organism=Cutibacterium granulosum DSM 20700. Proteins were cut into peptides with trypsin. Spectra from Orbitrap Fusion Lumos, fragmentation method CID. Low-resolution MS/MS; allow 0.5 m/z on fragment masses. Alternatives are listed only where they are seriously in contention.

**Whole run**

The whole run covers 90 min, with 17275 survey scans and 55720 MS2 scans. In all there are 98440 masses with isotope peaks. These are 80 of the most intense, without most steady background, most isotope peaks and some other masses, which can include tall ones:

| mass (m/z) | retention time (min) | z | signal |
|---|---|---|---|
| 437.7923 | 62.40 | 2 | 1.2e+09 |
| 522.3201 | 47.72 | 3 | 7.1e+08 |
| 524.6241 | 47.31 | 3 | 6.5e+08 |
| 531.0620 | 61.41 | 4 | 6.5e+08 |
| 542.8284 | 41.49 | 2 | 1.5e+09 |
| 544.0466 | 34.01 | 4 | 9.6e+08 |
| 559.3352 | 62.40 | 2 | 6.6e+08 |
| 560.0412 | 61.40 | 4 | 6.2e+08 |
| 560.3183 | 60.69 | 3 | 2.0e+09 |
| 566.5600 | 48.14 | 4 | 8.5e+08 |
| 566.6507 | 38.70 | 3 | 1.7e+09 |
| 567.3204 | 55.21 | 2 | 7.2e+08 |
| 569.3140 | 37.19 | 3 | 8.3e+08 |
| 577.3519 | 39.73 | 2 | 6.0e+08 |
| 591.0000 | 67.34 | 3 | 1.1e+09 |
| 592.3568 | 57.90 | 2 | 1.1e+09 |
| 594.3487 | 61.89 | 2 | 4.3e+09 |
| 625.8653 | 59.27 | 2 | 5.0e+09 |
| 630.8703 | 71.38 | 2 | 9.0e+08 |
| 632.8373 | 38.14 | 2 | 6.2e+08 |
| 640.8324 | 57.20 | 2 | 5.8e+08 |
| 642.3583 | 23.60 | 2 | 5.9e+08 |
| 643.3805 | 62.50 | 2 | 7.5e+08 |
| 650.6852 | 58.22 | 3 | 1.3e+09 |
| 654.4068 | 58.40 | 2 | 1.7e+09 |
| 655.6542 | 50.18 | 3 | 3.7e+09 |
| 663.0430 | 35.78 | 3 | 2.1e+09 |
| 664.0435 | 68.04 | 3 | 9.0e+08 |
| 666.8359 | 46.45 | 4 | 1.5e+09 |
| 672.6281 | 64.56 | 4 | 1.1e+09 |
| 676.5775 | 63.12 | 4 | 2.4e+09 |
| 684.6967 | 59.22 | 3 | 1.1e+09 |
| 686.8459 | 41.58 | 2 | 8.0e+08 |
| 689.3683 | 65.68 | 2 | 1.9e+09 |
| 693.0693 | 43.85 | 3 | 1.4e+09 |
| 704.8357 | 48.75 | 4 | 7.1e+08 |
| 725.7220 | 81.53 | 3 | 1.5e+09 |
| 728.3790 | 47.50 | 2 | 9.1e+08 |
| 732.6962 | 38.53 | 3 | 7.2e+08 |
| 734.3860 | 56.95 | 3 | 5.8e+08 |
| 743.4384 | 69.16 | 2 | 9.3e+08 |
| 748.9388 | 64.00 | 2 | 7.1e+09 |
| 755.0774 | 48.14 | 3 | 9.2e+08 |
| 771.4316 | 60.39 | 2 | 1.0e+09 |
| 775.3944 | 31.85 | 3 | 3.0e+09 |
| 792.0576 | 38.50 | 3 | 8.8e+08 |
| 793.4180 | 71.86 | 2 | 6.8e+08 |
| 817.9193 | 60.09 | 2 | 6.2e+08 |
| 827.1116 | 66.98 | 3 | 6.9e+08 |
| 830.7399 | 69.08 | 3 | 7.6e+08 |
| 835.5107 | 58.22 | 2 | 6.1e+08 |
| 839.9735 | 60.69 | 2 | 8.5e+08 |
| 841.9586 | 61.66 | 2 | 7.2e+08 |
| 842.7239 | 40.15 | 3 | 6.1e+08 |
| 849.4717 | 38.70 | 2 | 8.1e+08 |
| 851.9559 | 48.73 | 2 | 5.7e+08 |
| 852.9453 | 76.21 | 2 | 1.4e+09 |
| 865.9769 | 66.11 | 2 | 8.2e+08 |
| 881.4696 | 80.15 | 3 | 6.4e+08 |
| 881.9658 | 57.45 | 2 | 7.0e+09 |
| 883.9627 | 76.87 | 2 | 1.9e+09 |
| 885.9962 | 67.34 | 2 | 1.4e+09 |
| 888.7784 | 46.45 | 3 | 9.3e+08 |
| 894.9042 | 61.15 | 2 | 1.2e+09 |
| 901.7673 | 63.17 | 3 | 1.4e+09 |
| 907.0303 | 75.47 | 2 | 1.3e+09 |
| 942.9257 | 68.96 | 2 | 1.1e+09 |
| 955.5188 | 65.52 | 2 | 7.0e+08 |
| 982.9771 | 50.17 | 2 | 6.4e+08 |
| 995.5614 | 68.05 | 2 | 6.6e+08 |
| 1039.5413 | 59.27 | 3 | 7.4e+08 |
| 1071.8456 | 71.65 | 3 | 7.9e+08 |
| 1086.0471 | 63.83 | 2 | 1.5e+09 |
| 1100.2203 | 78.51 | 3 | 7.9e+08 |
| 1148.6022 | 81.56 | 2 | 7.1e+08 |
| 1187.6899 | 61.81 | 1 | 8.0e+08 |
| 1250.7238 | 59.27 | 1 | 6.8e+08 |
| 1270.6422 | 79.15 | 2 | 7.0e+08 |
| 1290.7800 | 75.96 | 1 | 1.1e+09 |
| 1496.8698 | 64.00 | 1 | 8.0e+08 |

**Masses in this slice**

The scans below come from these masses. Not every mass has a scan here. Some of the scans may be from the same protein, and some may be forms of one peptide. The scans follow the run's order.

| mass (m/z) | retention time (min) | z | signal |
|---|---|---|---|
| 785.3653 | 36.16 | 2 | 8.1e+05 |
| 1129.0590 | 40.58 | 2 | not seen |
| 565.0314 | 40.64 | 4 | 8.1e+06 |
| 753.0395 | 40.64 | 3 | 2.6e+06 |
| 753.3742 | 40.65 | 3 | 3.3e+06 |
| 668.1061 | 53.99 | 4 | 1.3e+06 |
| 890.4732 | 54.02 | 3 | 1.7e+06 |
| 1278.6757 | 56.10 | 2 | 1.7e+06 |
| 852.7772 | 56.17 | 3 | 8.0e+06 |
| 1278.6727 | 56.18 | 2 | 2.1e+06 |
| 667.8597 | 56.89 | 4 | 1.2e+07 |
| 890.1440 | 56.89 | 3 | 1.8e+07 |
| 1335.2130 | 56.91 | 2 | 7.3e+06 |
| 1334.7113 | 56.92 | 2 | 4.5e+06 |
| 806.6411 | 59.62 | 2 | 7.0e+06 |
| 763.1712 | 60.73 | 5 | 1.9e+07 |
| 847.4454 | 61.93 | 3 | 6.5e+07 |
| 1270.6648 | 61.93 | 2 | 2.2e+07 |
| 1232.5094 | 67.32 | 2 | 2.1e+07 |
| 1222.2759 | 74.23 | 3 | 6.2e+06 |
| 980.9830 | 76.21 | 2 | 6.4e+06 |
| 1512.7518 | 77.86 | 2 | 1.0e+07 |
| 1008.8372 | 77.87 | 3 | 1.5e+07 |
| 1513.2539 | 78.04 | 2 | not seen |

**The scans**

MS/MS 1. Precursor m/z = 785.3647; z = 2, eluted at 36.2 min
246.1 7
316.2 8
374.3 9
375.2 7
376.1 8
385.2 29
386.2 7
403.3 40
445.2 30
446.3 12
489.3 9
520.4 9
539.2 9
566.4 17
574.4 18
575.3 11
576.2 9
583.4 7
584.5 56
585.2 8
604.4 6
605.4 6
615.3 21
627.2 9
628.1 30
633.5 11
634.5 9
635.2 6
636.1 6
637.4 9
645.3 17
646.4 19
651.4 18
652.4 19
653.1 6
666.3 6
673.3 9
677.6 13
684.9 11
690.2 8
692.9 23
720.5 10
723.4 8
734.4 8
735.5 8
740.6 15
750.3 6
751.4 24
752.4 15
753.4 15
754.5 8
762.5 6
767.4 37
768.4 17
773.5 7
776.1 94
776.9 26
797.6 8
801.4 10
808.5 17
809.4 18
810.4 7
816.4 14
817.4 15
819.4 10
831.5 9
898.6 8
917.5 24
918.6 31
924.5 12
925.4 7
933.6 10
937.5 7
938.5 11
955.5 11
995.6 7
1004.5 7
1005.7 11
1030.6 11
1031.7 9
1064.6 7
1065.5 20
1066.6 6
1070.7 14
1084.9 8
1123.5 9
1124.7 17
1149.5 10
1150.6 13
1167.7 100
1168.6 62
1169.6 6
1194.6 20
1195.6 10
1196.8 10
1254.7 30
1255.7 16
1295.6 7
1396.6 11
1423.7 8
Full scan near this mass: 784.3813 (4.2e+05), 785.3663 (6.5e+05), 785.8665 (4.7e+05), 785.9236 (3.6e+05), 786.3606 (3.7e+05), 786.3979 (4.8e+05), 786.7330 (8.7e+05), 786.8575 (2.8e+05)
Peak assignments:
  316.2 b3
  385.2 b4-H2O or y3-H2O
  403.3 y3 or b4
  566.4 y4
  584.5 y10++
  615.3 b6
  628.1 y11++
  637.4 y5
  677.6 y12++
  734.4 y6-NH3
  751.4 y6
  776.1 prec-H2O++
  801.4 b8-H2O
  819.4 b8
  898.6 y7
  933.6 b9
  937.5 y8-H2O
  938.5 y8-NH3
  955.5 y8
  1004.5 b10
  1149.5 b11-H2O
  1150.6 b11-NH3 or y10-NH3
  1167.7 y10
  1168.6 y10 iso1
  1254.7 y11
  1255.7 y11 iso1
  1295.6 b12
  1423.7 b13
Putative peptide: TDVSPDGFNAYQQK
Match probability: 99%
Source protein: Probable sugar-binding periplasmic protein (H641_05700, U1EXT0)

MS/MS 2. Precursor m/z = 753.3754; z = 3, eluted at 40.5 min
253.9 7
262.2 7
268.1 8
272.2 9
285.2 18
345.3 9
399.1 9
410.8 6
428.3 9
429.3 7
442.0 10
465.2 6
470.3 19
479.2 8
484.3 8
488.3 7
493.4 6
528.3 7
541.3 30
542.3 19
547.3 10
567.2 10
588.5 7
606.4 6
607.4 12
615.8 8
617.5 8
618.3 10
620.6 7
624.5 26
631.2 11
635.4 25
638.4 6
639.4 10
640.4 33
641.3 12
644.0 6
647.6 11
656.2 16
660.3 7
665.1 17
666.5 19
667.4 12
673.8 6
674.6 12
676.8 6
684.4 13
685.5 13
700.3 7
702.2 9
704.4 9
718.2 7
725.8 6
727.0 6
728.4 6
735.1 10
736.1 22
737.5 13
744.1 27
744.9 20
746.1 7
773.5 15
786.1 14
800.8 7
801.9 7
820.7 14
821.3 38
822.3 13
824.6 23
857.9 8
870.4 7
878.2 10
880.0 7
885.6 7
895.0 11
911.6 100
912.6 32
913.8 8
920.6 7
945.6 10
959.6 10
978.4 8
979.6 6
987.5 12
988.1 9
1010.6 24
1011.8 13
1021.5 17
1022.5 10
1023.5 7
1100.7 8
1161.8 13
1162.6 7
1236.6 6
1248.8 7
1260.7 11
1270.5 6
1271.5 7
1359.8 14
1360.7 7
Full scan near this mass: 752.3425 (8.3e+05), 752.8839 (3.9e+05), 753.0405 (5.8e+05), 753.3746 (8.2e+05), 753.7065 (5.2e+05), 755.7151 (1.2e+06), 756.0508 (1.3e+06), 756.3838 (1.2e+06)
Peak assignments:
  262.2 y2
  285.2 b2
  399.1 y3
  470.3 y4
  528.3 b4
  541.3 y5
  624.5 b10++
  638.4 b5-H2O
  640.4 y6
  641.3 y6 iso1
  656.2 b5
  665.1 b11-H2O++
  673.8 b11++
  704.4 y19+++ or b19+++
  824.6 y8
  911.6 y9
  912.6 y9 iso1
  1010.6 y10
  1011.8 y10 iso1
  1100.7 b9
Putative peptide: FHQDKNTDNFVSALVAAHDK as its M+1 isotope
Match probability: 80%
Next best: FHQDKNTDN(deam)FVSALVAAHDK 10%; FHQDKN(deam)TDNFVSALVAAHDK 5%
Source protein: Probable sugar-binding periplasmic protein (H641_05700, U1EXT0)

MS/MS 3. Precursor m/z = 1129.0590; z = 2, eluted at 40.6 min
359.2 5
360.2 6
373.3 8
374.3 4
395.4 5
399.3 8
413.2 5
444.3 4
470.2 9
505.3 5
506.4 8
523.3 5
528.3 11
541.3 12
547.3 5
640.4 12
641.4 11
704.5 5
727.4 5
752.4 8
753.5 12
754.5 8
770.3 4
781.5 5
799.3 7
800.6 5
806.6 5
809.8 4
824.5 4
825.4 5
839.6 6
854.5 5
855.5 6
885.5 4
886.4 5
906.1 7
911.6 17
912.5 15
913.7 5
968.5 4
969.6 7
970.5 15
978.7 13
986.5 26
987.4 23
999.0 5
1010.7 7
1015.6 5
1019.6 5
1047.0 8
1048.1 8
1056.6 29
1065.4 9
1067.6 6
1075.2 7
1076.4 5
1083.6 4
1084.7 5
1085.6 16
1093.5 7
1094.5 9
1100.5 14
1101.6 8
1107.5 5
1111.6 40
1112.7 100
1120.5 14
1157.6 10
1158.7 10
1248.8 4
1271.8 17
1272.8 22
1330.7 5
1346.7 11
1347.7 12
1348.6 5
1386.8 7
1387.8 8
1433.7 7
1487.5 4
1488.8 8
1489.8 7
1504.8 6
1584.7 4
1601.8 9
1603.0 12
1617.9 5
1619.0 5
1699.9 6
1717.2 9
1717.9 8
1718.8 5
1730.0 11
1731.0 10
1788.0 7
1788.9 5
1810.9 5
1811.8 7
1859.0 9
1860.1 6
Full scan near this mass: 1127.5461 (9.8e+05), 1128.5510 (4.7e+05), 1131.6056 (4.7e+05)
Peak assignments:
  399.3 y3
  413.2 b3
  470.2 y4
  523.3 y5-H2O
  528.3 b4
  541.3 y5
  640.4 y6
  752.4 b6-H2O
  753.5 y7
  770.3 b6
  806.6 y8-H2O
  824.5 y8
  854.5 b7-NH3
  911.6 y9
  968.5 b8-H2O
  986.5 b8
  1010.7 y10
  1083.6 b9-NH3
  1100.5 b9
  1101.6 b9 iso1
  1157.6 y11
  1271.8 y12
  1346.7 b11
  1386.8 y13
  1433.7 b12
  1504.8 b13
  1584.7 y15-NH3
  1601.8 y15
  1617.9 b14
  1619.0 b14 iso1
  1699.9 b15-NH3
  1730.0 y16
  1731.0 y16 iso1
  1788.0 b16
  1788.9 b16 iso1
  1859.0 b17
  1860.1 b17 iso1
Putative peptide: FHQDKNTDNFVSALVAAHDK
Match probability: 99%
Source protein: Probable sugar-binding periplasmic protein (H641_05700, U1EXT0)

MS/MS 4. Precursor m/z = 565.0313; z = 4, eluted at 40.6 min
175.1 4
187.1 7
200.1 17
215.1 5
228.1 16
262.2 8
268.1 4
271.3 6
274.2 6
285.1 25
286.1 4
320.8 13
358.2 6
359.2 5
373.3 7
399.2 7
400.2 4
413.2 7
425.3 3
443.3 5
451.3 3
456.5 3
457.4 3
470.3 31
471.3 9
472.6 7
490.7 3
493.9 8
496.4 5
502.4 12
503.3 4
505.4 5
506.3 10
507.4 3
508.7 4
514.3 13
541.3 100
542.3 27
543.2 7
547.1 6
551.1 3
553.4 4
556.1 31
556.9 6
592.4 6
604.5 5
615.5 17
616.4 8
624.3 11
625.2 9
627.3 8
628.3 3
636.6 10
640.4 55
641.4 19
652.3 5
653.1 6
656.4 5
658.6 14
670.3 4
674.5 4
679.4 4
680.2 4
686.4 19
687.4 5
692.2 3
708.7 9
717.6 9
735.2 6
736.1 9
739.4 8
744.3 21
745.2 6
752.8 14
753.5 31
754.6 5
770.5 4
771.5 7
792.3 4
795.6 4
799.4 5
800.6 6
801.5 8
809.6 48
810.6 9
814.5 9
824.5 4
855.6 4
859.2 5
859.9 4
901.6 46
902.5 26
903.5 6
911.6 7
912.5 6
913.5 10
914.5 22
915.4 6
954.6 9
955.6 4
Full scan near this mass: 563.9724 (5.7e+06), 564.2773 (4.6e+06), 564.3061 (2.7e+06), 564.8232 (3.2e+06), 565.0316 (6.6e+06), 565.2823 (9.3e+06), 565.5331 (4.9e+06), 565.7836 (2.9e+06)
Same neutral mass as scan 3, in a different charge state and at about the same time. The peaks in common include that scan's b6, y3, y4, y5, y6, y7, y8 and y9.
Peak assignments:
  200.1 y3++
  262.2 y2
  285.1 b2
  320.8 y6++
  399.2 y3
  413.2 b3
  470.3 y4
  471.3 y4 iso1
  493.9 b8++
  502.4 b13+++
  541.3 y5
  542.3 y5 iso1
  615.5 b10-H2O++
  624.3 b10++
  636.6 y12++
  640.4 y6
  641.4 y6 iso1
  656.4 b5
  658.6 y18+++
  717.6 b12++
  752.8 b13++
  753.5 y7
  754.6 y7 iso1
  770.5 b6
  801.5 y15++
  809.6 b14++
  824.5 y8
  911.6 y9
  912.5 y9 iso1
Putative peptide: FHQDKNTDNFVSALVAAHDK
Match probability: 99%
Source protein: Probable sugar-binding periplasmic protein (H641_05700, U1EXT0)

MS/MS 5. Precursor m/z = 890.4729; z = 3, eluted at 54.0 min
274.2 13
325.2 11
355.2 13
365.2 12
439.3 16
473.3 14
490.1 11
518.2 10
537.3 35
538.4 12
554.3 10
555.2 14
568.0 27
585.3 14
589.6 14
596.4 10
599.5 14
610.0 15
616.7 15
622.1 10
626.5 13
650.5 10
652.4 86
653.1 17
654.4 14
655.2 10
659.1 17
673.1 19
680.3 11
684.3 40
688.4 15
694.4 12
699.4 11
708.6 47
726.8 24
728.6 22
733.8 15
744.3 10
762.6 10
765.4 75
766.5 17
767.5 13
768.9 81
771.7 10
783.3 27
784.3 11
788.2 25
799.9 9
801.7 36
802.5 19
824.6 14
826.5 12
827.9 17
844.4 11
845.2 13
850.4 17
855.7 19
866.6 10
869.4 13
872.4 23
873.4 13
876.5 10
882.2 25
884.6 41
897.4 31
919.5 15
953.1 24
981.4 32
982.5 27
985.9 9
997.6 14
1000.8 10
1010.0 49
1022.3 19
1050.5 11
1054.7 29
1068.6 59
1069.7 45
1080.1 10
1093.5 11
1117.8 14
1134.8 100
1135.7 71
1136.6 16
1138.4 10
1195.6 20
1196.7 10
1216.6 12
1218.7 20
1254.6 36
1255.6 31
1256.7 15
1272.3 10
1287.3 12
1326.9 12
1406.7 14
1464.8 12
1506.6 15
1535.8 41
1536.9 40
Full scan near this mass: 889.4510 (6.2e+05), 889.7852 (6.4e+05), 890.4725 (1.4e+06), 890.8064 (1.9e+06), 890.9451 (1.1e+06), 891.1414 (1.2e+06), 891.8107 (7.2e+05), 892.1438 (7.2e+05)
Peak assignments:
  365.2 y3
  537.3 y5
  538.4 y5 iso1
  568.0 b12++
  616.7 b13++
  652.4 y6
  673.1 b14++
  708.6 b15++
  765.4 y7
  766.5 y7 iso1
  768.9 y14++
  801.7 b16++
  845.2 b17++
  876.5 b9-NH3 or y8-H2O
  884.6 prec-H2O+++
  953.1 b19++
  981.4 y9
  1010.0 b20++
  1050.5 y10-H2O
  1068.6 y10
  1069.7 y10 iso1
  1117.8 b22++ or b12-NH3
  1134.8 b12
  1135.7 b12 iso1
  1218.7 b24++
  1254.6 y11
  1255.6 y11 iso1
  1326.9 b14-H2O
  1535.8 y14
  1536.9 y14 iso1
Putative peptide: KIVSSIAHGAAVPLAWSSEIN(deam)TAMSK
Match probability: 95%
Source protein: Probable sugar-binding periplasmic protein (H641_05700, U1EXT0)

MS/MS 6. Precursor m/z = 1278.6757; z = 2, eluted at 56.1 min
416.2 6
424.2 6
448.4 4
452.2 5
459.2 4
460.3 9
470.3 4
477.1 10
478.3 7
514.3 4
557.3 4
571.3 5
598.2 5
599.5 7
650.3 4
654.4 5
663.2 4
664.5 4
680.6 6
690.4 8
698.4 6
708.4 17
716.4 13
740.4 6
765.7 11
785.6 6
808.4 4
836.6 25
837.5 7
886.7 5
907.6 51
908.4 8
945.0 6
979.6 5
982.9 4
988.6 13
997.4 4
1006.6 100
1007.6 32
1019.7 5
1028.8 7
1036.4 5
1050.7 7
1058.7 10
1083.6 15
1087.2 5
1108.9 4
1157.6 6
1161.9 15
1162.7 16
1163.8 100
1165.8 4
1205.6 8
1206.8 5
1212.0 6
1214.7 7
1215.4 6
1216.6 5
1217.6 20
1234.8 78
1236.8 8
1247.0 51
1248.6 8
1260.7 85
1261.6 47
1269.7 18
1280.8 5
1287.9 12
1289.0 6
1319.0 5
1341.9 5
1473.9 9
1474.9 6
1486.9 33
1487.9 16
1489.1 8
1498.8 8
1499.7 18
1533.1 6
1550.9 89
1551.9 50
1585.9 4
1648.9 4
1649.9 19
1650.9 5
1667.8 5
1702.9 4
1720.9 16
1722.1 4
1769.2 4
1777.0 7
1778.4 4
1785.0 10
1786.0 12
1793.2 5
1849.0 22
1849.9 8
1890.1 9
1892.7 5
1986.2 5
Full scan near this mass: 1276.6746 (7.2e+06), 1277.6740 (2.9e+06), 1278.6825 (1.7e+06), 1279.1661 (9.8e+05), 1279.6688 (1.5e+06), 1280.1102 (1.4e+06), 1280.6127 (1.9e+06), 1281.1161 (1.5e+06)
Peak assignments:
  452.2 y4
  571.3 b6
  650.3 y6-NH3
  680.6 a7
  690.4 b7-H2O
  708.4 b7
  765.7 b8
  836.6 b9
  837.5 b9 iso1
  907.6 b10
  908.4 b10 iso1
  979.6 y9-NH3
  988.6 b11-H2O
  1006.6 b11
  1007.6 b11 iso1
  1083.6 y10
  1163.8 y23-H2O++
  1269.7 y11
  1287.9 b14
  1289.0 b14 iso1
  1473.9 b15
  1474.9 b15 iso1
  1550.9 y14
  1551.9 y14 iso1
  1649.9 y15
  1650.9 y15 iso1
  1702.9 y16-H2O
  1720.9 y16
  1777.0 b18
  1849.0 y18
  1849.9 y18 iso1
  1890.1 b19
Putative peptide: IVSSIAHGAAVPLAWSSEINTAM(ox)SK
Match probability: 90%
Source protein: Probable sugar-binding periplasmic protein (H641_05700, U1EXT0)

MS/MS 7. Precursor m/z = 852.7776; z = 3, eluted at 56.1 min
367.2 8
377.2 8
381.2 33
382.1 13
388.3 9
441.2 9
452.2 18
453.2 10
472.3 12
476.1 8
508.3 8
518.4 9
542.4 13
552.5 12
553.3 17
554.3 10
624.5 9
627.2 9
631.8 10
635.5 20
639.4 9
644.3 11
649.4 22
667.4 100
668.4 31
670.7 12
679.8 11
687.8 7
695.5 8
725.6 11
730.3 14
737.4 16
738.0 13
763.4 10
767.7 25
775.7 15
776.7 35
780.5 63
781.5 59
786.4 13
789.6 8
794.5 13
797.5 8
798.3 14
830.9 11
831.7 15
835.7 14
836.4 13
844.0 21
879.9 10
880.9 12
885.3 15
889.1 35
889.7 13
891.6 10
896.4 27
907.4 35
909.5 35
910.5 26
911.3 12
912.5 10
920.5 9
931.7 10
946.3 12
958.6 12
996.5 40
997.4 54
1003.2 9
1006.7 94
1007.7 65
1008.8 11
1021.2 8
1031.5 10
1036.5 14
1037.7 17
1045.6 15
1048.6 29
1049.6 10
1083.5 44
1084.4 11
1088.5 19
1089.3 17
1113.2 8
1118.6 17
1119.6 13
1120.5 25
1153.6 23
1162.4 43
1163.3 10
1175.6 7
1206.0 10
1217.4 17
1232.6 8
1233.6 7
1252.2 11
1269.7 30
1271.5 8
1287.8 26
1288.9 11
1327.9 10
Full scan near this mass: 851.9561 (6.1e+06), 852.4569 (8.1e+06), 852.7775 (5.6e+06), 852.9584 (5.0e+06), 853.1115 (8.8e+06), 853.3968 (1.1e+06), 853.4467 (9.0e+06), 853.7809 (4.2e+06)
The same neutral mass as scan 6, at another charge and at about the same time. Recurring here: that scan's b10, b11, b14, y4, y10 and y11.
Peak assignments:
  381.2 y3
  452.2 y4
  542.4 y10++
  552.5 b12++
  553.3 y5
  635.5 y11++ or b14-H2O++
  649.4 y6-H2O
  667.4 y6
  668.4 y6 iso1
  737.4 b15++
  780.5 y7
  889.1 b18++
  907.4 b10
  909.5 y8
  910.5 y8 iso1
  996.5 y9
  1006.7 b11
  1007.7 b11 iso1
  1083.5 y10
  1084.4 y10 iso1
  1162.4 b23++
  1269.7 y11
  1287.8 b14
  1288.9 b14 iso1
Putative peptide: IVSSIAHGAAVPLAWSSEINTAM(ox)SK
Match probability: 99%
Source protein: Probable sugar-binding periplasmic protein (H641_05700, U1EXT0)

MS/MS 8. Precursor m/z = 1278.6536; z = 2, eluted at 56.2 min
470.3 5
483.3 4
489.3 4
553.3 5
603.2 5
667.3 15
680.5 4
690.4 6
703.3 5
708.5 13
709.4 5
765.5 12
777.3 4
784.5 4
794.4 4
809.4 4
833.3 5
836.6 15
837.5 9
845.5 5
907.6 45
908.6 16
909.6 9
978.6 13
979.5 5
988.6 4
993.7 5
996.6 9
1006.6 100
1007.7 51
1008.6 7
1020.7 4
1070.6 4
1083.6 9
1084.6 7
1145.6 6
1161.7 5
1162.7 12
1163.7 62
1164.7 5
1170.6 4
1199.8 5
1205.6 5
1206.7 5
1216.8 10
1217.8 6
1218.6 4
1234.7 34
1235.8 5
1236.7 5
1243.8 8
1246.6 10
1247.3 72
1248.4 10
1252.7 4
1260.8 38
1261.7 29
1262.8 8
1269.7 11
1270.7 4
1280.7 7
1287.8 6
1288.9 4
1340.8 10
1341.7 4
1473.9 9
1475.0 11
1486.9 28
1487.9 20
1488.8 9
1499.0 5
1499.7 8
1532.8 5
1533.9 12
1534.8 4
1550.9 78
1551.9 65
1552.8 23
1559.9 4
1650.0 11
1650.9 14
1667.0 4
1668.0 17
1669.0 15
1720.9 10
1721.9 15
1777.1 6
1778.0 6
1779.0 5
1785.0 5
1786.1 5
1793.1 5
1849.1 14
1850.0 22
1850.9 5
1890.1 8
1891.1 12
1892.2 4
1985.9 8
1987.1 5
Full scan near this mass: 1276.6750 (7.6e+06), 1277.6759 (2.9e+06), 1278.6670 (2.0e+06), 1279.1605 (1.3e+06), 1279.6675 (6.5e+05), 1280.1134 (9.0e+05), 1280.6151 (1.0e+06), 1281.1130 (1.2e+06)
Same neutral mass as scan 7, at another charge and at about the same time. Shared peaks include scan 7's b10, b11, b14, y5, y6, y9, y10 and y11.
Peak assignments:
  553.3 y5
  667.3 y6
  680.5 a7
  690.4 b7-H2O
  708.5 b7
  709.4 b7 iso1
  765.5 b8
  836.6 b9
  837.5 b9 iso1
  907.6 b10
  908.6 b10 iso1
  978.6 a11
  988.6 b11-H2O
  996.6 y9
  1006.6 b11
  1007.7 b11 iso1
  1083.6 y10
  1084.6 y10 iso1
  1163.7 y23-H2O++
  1216.8 b13
  1217.8 b13 iso1
  1252.7 y11-NH3
  1269.7 y11
  1270.7 y11 iso1
  1287.8 b14
  1288.9 b14 iso1
  1340.8 y12
  1341.7 y12 iso1
  1473.9 b15
  1532.8 y14-H2O
  1533.9 y14-NH3
  1534.8 y14-NH3 iso1
  1550.9 y14
  1551.9 y14 iso1
  1650.0 y15
  1720.9 y16
  1777.1 b18
  1778.0 b18 iso1
  1849.1 y18
  1890.1 b19
  1985.9 y19
Putative peptide: IVSSIAHGAAVPLAWSSEINTAM(ox)SK
Match probability: 90%
Source protein: Probable sugar-binding periplasmic protein (H641_05700, U1EXT0)

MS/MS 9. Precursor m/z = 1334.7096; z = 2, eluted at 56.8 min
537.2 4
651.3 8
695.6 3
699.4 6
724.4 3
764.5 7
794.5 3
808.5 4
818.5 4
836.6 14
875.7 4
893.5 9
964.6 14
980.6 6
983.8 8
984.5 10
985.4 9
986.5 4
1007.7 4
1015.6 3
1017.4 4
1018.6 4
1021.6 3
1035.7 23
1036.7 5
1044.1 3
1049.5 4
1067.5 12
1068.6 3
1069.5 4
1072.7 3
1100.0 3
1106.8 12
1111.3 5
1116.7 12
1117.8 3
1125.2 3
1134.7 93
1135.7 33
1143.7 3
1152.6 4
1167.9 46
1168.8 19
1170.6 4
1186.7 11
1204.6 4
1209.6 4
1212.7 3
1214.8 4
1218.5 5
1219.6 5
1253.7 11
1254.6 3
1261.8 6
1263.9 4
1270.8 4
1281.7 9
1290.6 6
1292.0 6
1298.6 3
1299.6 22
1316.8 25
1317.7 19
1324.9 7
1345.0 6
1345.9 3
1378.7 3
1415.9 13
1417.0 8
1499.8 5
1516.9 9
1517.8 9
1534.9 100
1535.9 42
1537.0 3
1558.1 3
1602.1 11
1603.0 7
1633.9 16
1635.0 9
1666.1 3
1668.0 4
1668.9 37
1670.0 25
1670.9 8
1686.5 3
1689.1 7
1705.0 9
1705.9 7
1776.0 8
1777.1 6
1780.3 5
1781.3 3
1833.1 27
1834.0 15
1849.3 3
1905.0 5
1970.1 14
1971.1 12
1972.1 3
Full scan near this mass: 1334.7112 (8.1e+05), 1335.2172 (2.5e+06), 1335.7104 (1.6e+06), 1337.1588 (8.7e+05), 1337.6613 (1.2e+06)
Peak assignments:
  537.2 y5
  651.3 y6
  764.5 y7
  836.6 b8
  893.5 y8 or b9
  964.6 b10
  980.6 y9
  1007.7 a11
  1035.7 b11
  1036.7 b11 iso1
  1049.5 y10-H2O
  1067.5 y10
  1068.6 y10 iso1
  1106.8 a12
  1116.7 b12-H2O
  1134.7 b12
  1135.7 b12 iso1
  1214.8 b13-NH3
  1253.7 y11
  1254.6 y11 iso1
  1270.8 y25++
  1345.0 b14
  1345.9 b14 iso1
  1415.9 b15
  1417.0 b15 iso1
  1516.9 y14-H2O
  1534.9 y14
  1535.9 y14 iso1
  1602.1 b16
  1603.0 b16 iso1
  1633.9 y15
  1635.0 y15 iso1
  1689.1 b17
  1705.0 y16
  1705.9 y16 iso1
  1833.1 y18
  1834.0 y18 iso1
  1905.0 b19
  1970.1 y19
  1971.1 y19 iso1
Putative peptide: KIVSSIAHGAAVPLAWSSEINTAMSK
Match probability: 99%
Source protein: Probable sugar-binding periplasmic protein (H641_05700, U1EXT0)

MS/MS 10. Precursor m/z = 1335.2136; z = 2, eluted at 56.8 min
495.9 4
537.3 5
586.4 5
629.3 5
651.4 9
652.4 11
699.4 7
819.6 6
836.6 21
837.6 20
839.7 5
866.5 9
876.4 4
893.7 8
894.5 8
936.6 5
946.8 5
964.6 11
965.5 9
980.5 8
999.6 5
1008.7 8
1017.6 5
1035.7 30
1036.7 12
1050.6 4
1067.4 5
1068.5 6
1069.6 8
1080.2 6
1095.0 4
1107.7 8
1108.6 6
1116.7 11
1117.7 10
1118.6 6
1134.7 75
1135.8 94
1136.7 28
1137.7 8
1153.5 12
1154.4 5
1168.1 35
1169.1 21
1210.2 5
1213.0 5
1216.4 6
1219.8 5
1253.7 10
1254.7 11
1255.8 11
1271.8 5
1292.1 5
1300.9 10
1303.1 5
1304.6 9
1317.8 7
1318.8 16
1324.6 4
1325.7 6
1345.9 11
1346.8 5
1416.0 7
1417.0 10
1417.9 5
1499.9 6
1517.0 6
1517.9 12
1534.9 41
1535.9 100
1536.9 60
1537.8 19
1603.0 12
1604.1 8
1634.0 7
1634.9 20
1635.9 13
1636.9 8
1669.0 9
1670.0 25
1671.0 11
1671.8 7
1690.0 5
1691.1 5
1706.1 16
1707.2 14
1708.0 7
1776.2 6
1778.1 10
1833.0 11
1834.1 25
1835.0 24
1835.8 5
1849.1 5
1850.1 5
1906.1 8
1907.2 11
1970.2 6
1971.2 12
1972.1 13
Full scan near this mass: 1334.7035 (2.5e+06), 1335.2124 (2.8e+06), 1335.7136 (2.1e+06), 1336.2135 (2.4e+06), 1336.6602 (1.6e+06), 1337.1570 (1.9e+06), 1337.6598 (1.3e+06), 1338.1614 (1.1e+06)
The same neutral mass as scan 5, in a different charge state, but 3 min later. Recurring here: that scan's b12, y5, y6, y10, y11 and y14.
Peak assignments:
  537.3 y5
  652.4 y6
  819.6 b8-NH3
  836.6 b8
  893.7 b9
  894.5 y8
  936.6 a10
  964.6 y9-NH3 or b10
  1035.7 b11
  1036.7 b11 iso1
  1050.6 y10-H2O
  1068.5 y10
  1116.7 b12-H2O
  1134.7 b12
  1153.5 b23++
  1254.7 y11
  1325.7 y12
  1416.0 b15
  1517.9 y14-H2O
  1535.9 y14
  1536.9 y14 iso1
  1634.9 y15
  1635.9 y15 iso1
  1706.1 y16
  1707.2 y16 iso1
  1776.2 b18
  1834.1 y18
  1835.0 y18 iso1
  1971.2 y19
  1972.1 y19 iso1
Putative peptide: KIVSSIAHGAAVPLAWSSEIN(deam)TAMSK
Match probability: 50%
Next best: KIVSSIAHGAAVPLAWSSEINTAMSK as its M+1 isotope 40%
Source protein: Probable sugar-binding periplasmic protein (H641_05700, U1EXT0)

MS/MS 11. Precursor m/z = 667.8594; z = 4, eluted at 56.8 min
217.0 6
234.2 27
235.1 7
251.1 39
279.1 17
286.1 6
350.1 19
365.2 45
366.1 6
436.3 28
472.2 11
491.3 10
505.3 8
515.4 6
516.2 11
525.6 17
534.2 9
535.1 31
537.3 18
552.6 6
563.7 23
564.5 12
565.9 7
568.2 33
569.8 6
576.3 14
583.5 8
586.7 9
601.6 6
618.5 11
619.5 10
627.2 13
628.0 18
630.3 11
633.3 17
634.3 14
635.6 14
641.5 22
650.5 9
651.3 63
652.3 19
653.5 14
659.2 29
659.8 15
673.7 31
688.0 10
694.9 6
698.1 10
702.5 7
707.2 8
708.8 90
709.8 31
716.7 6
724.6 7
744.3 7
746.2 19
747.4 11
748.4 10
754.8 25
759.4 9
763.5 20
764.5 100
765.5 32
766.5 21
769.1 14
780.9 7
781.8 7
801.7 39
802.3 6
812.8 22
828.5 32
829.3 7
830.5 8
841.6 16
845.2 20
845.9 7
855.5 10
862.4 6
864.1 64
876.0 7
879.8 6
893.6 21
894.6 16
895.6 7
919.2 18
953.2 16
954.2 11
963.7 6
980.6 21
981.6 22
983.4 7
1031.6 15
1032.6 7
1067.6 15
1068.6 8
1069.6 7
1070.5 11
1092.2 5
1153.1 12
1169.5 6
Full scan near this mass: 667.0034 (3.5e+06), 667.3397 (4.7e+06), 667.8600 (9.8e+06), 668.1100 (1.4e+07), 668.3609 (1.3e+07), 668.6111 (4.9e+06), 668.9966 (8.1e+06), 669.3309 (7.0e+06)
Same neutral mass as scan 9, in a different charge state and at about the same time. The peaks in common include that scan's y5, y6, y7, y9 and y10.
Peak assignments:
  234.2 y2
  365.2 y3
  366.1 y3 iso1
  436.3 y4
  515.4 b5
  535.1 b16+++
  537.3 y5
  568.2 b12++
  651.3 y6
  652.3 y6 iso1
  708.8 b15++
  764.5 y7
  765.5 y7 iso1
  801.7 b16++
  845.2 b17++
  893.6 b9 or y8
  953.2 b19++
  980.6 y9
  1067.6 y10
Putative peptide: KIVSSIAHGAAVPLAWSSEINTAMSK
Match probability: 99%
Source protein: Probable sugar-binding periplasmic protein (H641_05700, U1EXT0)

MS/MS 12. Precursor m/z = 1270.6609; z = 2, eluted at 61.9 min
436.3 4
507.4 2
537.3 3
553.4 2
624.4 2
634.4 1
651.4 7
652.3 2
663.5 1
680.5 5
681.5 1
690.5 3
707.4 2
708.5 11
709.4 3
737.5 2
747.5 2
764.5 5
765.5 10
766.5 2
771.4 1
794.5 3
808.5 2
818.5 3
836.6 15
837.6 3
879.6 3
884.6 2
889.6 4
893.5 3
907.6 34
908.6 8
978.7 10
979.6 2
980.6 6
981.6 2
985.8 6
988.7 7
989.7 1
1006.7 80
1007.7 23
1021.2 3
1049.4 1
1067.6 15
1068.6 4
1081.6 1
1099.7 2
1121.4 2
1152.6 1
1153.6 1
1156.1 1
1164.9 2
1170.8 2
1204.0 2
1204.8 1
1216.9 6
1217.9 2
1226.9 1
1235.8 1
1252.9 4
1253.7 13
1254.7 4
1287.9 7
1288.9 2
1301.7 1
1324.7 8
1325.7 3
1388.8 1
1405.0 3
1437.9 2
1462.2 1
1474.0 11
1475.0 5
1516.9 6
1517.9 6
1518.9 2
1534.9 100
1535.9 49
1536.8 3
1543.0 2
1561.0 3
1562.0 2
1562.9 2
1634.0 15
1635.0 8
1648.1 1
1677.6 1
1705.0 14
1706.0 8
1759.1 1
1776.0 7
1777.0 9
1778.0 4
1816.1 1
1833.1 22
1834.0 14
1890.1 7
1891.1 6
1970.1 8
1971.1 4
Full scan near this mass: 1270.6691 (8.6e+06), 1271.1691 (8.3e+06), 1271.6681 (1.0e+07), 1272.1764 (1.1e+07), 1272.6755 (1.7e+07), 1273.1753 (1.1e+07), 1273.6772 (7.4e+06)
Against scan 8, the neutral mass is about 15.99 Da lighter. Recurring here: scan 8's b9, b10, b11, b13, b14, b15, b18 and b19. Shifted by that mass: scan 8's y5 to 537.3, y6 to 651.4, y9 to 980.6, y10 to 1067.6, y11 to 1253.7.
Peak assignments:
  436.3 y4
  537.3 y5
  651.4 y6
  652.3 y6 iso1
  680.5 a7
  690.5 b7-H2O
  708.5 b7
  709.4 b7 iso1
  764.5 y7
  765.5 b8
  766.5 b8 iso1
  818.5 b9-H2O
  836.6 b9
  837.6 b9 iso1
  879.6 a10
  889.6 b10-H2O
  893.5 y8
  907.6 b10
  908.6 b10 iso1
  978.7 a11
  980.6 y9
  981.6 y9 iso1
  985.8 y19++
  988.7 b11-H2O
  989.7 b11-H2O iso1
  1006.7 b11
  1007.7 b11 iso1
  1021.2 y20++
  1067.6 y10
  1068.6 y10 iso1
  1121.4 y22++
  1164.9 y23++
  1216.9 b13
  1217.9 b13 iso1
  1253.7 y11
  1254.7 y11 iso1
  1287.9 b14
  1288.9 b14 iso1
  1324.7 y12
  1325.7 y12 iso1
  1474.0 b15
  1475.0 b15 iso1
  1516.9 y14-H2O
  1517.9 y14-NH3
  1518.9 y14-NH3 iso1
  1534.9 y14
  1535.9 y14 iso1
  1561.0 b16
  1562.0 b16 iso1
  1634.0 y15
  1635.0 y15 iso1
  1648.1 b17
  1705.0 y16
  1706.0 y16 iso1
  1776.0 y17
  1777.0 b18
  1778.0 b18 iso1
  1833.1 y18
  1834.0 y18 iso1
  1890.1 b19
  1891.1 b19 iso1
  1970.1 y19
  1971.1 y19 iso1
Putative peptide: IVSSIAHGAAVPLAWSSEINTAMSK
Match probability: 99%
Source protein: Probable sugar-binding periplasmic protein (H641_05700, U1EXT0)

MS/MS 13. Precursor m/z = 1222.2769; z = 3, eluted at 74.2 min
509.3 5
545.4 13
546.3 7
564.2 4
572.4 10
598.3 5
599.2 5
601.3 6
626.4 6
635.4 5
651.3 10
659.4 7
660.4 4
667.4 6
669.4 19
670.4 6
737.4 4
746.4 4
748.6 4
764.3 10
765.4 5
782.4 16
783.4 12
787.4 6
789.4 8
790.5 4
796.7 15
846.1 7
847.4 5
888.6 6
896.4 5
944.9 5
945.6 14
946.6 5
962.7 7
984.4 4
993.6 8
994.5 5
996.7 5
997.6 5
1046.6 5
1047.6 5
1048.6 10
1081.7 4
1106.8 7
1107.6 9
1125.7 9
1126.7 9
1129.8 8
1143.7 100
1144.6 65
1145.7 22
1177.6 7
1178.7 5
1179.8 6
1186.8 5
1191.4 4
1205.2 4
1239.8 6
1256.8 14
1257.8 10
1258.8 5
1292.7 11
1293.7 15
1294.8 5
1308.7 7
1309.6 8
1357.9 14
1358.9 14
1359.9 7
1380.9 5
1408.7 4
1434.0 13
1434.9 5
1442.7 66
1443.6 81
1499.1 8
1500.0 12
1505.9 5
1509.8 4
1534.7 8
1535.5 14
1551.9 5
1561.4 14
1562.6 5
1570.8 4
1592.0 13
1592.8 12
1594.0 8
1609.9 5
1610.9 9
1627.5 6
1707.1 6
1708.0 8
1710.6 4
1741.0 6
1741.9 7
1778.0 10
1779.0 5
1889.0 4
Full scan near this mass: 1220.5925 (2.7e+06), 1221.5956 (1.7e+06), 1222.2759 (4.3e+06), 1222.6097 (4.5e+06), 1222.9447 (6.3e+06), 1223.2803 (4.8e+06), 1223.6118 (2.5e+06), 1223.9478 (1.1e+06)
Peak assignments:
  545.4 y5
  572.4 y11++
  598.3 b5
  651.3 b6-H2O
  659.4 y6
  669.4 b6
  670.4 b6 iso1
  764.3 b7-H2O
  765.4 b7-H2O iso1
  782.4 b7
  796.7 y15++
  888.6 y8
  945.6 y9
  946.6 y9 iso1
  1125.7 y11-H2O
  1143.7 y11
  1144.6 y11 iso1
  1205.2 b22++
  1256.8 y12
  1257.8 y12 iso1
  1308.7 b12
  1357.9 y13
  1358.9 y13 iso1
  1442.7 y27++
  1570.8 b14
  1592.0 y15
  1592.8 y15 iso1
  1707.1 y16
  1708.0 y16 iso1
  1778.0 y17
  1779.0 y17 iso1
Putative peptide: DYTAFALPGKEDVYGFLADSFTLPTGTKNPEATK
Match probability: 99%
Source protein: Probable sugar-binding periplasmic protein (H641_05700, U1EXT0)

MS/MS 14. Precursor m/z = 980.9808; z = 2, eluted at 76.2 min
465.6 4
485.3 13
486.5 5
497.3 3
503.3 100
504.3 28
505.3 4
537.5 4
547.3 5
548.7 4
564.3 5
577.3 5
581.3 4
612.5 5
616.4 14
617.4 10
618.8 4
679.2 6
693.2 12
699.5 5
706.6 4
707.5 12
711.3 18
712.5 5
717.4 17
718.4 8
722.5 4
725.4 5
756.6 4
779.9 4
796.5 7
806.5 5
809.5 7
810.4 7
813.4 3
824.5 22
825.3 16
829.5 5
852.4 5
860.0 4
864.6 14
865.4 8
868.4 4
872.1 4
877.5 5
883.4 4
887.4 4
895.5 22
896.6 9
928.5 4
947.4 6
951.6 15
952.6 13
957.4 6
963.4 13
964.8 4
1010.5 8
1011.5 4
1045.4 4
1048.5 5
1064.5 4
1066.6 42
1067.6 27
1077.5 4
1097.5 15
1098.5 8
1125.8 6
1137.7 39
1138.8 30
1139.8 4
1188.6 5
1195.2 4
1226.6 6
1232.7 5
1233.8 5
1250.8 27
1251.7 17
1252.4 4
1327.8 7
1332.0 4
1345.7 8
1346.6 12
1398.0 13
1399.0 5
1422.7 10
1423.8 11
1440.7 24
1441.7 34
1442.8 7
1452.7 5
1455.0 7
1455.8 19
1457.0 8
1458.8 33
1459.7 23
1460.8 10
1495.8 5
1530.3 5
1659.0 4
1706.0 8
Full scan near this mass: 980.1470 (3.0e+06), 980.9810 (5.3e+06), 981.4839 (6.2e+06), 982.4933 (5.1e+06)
Peak assignments:
  485.3 y5-H2O
  503.3 y5
  504.3 y5 iso1
  564.3 b5
  616.4 y6
  693.2 b6-H2O
  711.3 b6
  717.4 y7
  718.4 y7 iso1
  796.5 a7
  806.5 b7-H2O
  809.5 y15++
  824.5 b7
  864.6 y8
  865.4 y8 iso1
  877.5 b8-H2O
  895.5 b8
  896.6 b8 iso1
  951.6 y9
  1010.5 b9
  1011.5 b9 iso1
  1048.5 y10-H2O
  1066.6 y10
  1067.6 y10 iso1
  1097.5 b10
  1098.5 b10 iso1
  1137.7 y11
  1138.8 y11 iso1
  1226.6 b11-H2O
  1232.7 y12-H2O
  1250.8 y12
  1251.7 y12 iso1
  1345.7 b12
  1398.0 y13
  1399.0 y13 iso1
  1440.7 b13-H2O
  1458.8 b13
  1459.7 b13 iso1
Putative peptide: EDVYGFLADSFTLPTGTK
Match probability: 99%
Source protein: Probable sugar-binding periplasmic protein (H641_05700, U1EXT0)

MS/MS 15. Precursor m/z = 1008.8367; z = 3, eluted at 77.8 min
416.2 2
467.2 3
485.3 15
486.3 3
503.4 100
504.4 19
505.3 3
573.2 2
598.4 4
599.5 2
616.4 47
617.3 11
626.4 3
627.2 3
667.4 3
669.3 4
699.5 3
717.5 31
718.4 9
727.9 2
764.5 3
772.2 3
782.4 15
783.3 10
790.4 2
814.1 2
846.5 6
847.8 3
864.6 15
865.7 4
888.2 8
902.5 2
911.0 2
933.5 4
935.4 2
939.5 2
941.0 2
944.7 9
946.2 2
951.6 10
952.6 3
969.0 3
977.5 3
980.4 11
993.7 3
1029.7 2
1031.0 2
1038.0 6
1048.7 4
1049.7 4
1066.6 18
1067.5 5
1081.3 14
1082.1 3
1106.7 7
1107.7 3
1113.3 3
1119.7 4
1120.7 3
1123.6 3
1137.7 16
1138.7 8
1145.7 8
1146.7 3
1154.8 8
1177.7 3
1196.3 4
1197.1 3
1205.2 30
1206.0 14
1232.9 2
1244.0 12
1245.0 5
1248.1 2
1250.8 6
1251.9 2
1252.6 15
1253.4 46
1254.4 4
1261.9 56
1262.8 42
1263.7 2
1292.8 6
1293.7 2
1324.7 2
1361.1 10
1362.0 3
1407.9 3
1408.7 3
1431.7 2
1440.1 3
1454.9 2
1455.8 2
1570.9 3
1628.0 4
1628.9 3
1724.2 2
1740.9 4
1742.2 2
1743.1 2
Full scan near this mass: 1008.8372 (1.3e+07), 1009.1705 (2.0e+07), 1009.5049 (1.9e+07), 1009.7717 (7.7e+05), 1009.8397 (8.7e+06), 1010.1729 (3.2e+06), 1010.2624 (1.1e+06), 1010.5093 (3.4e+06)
Relative to scan 13, the neutral mass is about 640.32 Da lighter. Shared peaks include that scan's b6, b7 and b14. Moved by the same mass: that scan's y11 to 503.4 (y5 here), y12 to 616.4 (y6 here), y13 to 717.5 (y7 here), y15 to 951.6 (y9 here), y16 to 1066.6 (y10 here).
Peak assignments:
  485.3 y5-H2O
  503.4 y5
  504.4 y5 iso1
  616.4 y6
  617.3 y6 iso1
  669.3 b6
  717.5 y7
  718.4 y7 iso1
  727.9 y14++
  764.5 b7-H2O
  782.4 b7
  864.6 y8
  865.7 y8 iso1
  888.2 b16++
  933.5 y9-H2O
  944.7 b17++
  951.6 y9
  952.6 y9 iso1
  980.4 b18++
  1048.7 y10-H2O
  1066.6 y10
  1067.5 y10 iso1
  1081.3 b20++
  1119.7 y11-H2O
  1137.7 y11
  1138.7 y11 iso1
  1154.8 b21++
  1205.2 b22++ or y23-H2O++
  1250.8 y12
  1251.9 y12 iso1
  1252.6 b23-H2O++
  1261.9 b23++
  1361.1 b25++
  1407.9 b13
  1408.7 b13 iso1
  1454.9 y14
  1455.8 y14 iso1
  1570.9 b14
Putative peptide: DYTAFALPGKEDVYGFLADSFTLPTGTK
Match probability: 99%
Source protein: Probable sugar-binding periplasmic protein (H641_05700, U1EXT0)

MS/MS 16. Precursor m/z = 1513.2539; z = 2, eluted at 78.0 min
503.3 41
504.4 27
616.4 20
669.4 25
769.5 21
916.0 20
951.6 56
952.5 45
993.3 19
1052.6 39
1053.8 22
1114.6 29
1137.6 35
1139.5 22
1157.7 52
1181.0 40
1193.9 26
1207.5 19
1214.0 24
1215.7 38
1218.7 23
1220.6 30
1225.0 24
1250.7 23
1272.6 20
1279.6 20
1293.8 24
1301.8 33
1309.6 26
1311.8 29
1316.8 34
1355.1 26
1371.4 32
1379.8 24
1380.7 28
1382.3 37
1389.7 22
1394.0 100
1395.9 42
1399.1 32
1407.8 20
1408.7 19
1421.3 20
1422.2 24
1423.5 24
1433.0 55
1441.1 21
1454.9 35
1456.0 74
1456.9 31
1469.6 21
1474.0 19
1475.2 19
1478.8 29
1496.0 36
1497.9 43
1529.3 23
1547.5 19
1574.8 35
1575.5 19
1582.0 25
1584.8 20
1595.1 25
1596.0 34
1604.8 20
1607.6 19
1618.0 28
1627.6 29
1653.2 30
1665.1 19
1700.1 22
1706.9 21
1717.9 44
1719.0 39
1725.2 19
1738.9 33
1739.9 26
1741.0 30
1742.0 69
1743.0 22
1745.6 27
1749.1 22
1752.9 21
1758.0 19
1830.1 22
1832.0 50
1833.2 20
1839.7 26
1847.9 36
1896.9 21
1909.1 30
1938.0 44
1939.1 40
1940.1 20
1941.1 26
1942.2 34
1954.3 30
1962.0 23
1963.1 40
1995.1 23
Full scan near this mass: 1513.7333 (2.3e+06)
Peak assignments:
  503.3 y5
  616.4 y6
  669.4 b6
  951.6 y9
  1137.6 y11
  1250.7 y12
  1379.8 a13 or y13-H2O
  1389.7 b13-H2O
  1407.8 b13
  1408.7 b13 iso1
  1454.9 y14
  1618.0 y15
  1758.0 b16-NH3
  1832.0 y17
  1833.2 y17 iso1
Putative peptide: DYTAFALPGKEDVYGFLADSFTLPTGTK as its M+1 isotope
Match probability: 85%
Next best: other 15%
Source protein: Probable sugar-binding periplasmic protein (H641_05700, U1EXT0)

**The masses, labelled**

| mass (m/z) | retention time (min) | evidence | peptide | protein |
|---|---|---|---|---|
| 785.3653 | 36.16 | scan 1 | TDVSPDGFNAYQQK | Probable sugar-binding periplasmic protein (U1EXT0) |
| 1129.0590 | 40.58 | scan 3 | FHQDKNTDNFVSALVAAHDK | Probable sugar-binding periplasmic protein (U1EXT0) |
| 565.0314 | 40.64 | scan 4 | FHQDKNTDNFVSALVAAHDK | Probable sugar-binding periplasmic protein (U1EXT0) |
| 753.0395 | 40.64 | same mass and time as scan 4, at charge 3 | FHQDKNTDNFVSALVAAHDK | Probable sugar-binding periplasmic protein (U1EXT0) |
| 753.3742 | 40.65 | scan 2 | FHQDKNTDNFVSALVAAHDK as its M+1 isotope (uncertain) | Probable sugar-binding periplasmic protein (U1EXT0) |
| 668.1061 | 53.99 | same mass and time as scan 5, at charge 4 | KIVSSIAHGAAVPLAWSSEIN(deam)TAMSK | Probable sugar-binding periplasmic protein (U1EXT0) |
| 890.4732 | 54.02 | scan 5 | KIVSSIAHGAAVPLAWSSEIN(deam)TAMSK | Probable sugar-binding periplasmic protein (U1EXT0) |
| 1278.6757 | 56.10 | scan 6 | IVSSIAHGAAVPLAWSSEINTAM(ox)SK | Probable sugar-binding periplasmic protein (U1EXT0) |
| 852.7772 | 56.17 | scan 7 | IVSSIAHGAAVPLAWSSEINTAM(ox)SK | Probable sugar-binding periplasmic protein (U1EXT0) |
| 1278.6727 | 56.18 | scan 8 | IVSSIAHGAAVPLAWSSEINTAM(ox)SK | Probable sugar-binding periplasmic protein (U1EXT0) |
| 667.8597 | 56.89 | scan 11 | KIVSSIAHGAAVPLAWSSEINTAMSK | Probable sugar-binding periplasmic protein (U1EXT0) |
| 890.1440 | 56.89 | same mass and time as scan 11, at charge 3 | KIVSSIAHGAAVPLAWSSEINTAMSK | Probable sugar-binding periplasmic protein (U1EXT0) |
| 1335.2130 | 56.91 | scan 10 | KIVSSIAHGAAVPLAWSSEIN(deam)TAMSK (uncertain) | Probable sugar-binding periplasmic protein (U1EXT0) |
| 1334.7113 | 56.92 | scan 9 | KIVSSIAHGAAVPLAWSSEINTAMSK | Probable sugar-binding periplasmic protein (U1EXT0) |
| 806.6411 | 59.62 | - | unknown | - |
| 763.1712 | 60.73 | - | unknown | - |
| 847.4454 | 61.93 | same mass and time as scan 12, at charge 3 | IVSSIAHGAAVPLAWSSEINTAMSK | Probable sugar-binding periplasmic protein (U1EXT0) |
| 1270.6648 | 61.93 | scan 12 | IVSSIAHGAAVPLAWSSEINTAMSK | Probable sugar-binding periplasmic protein (U1EXT0) |
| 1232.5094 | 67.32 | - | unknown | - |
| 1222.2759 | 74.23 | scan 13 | DYTAFALPGKEDVYGFLADSFTLPTGTKNPEATK | Probable sugar-binding periplasmic protein (U1EXT0) |
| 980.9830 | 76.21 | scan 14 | EDVYGFLADSFTLPTGTK | Probable sugar-binding periplasmic protein (U1EXT0) |
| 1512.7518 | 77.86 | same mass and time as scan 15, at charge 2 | DYTAFALPGKEDVYGFLADSFTLPTGTK | Probable sugar-binding periplasmic protein (U1EXT0) |
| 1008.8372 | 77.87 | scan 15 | DYTAFALPGKEDVYGFLADSFTLPTGTK | Probable sugar-binding periplasmic protein (U1EXT0) |
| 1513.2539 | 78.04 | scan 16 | DYTAFALPGKEDVYGFLADSFTLPTGTK as its M+1 isotope | Probable sugar-binding periplasmic protein (U1EXT0) |

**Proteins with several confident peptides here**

- Scans 1, 2, 3, 4, 5, 6, 7, 8, 9, 10, 11, 12, 13, 14, 15 and 16: 7 peptides of Probable sugar-binding periplasmic protein (H641_05700, U1EXT0). These scans cover residues 306-339, 365-378 and 387-432 of its 435 residues.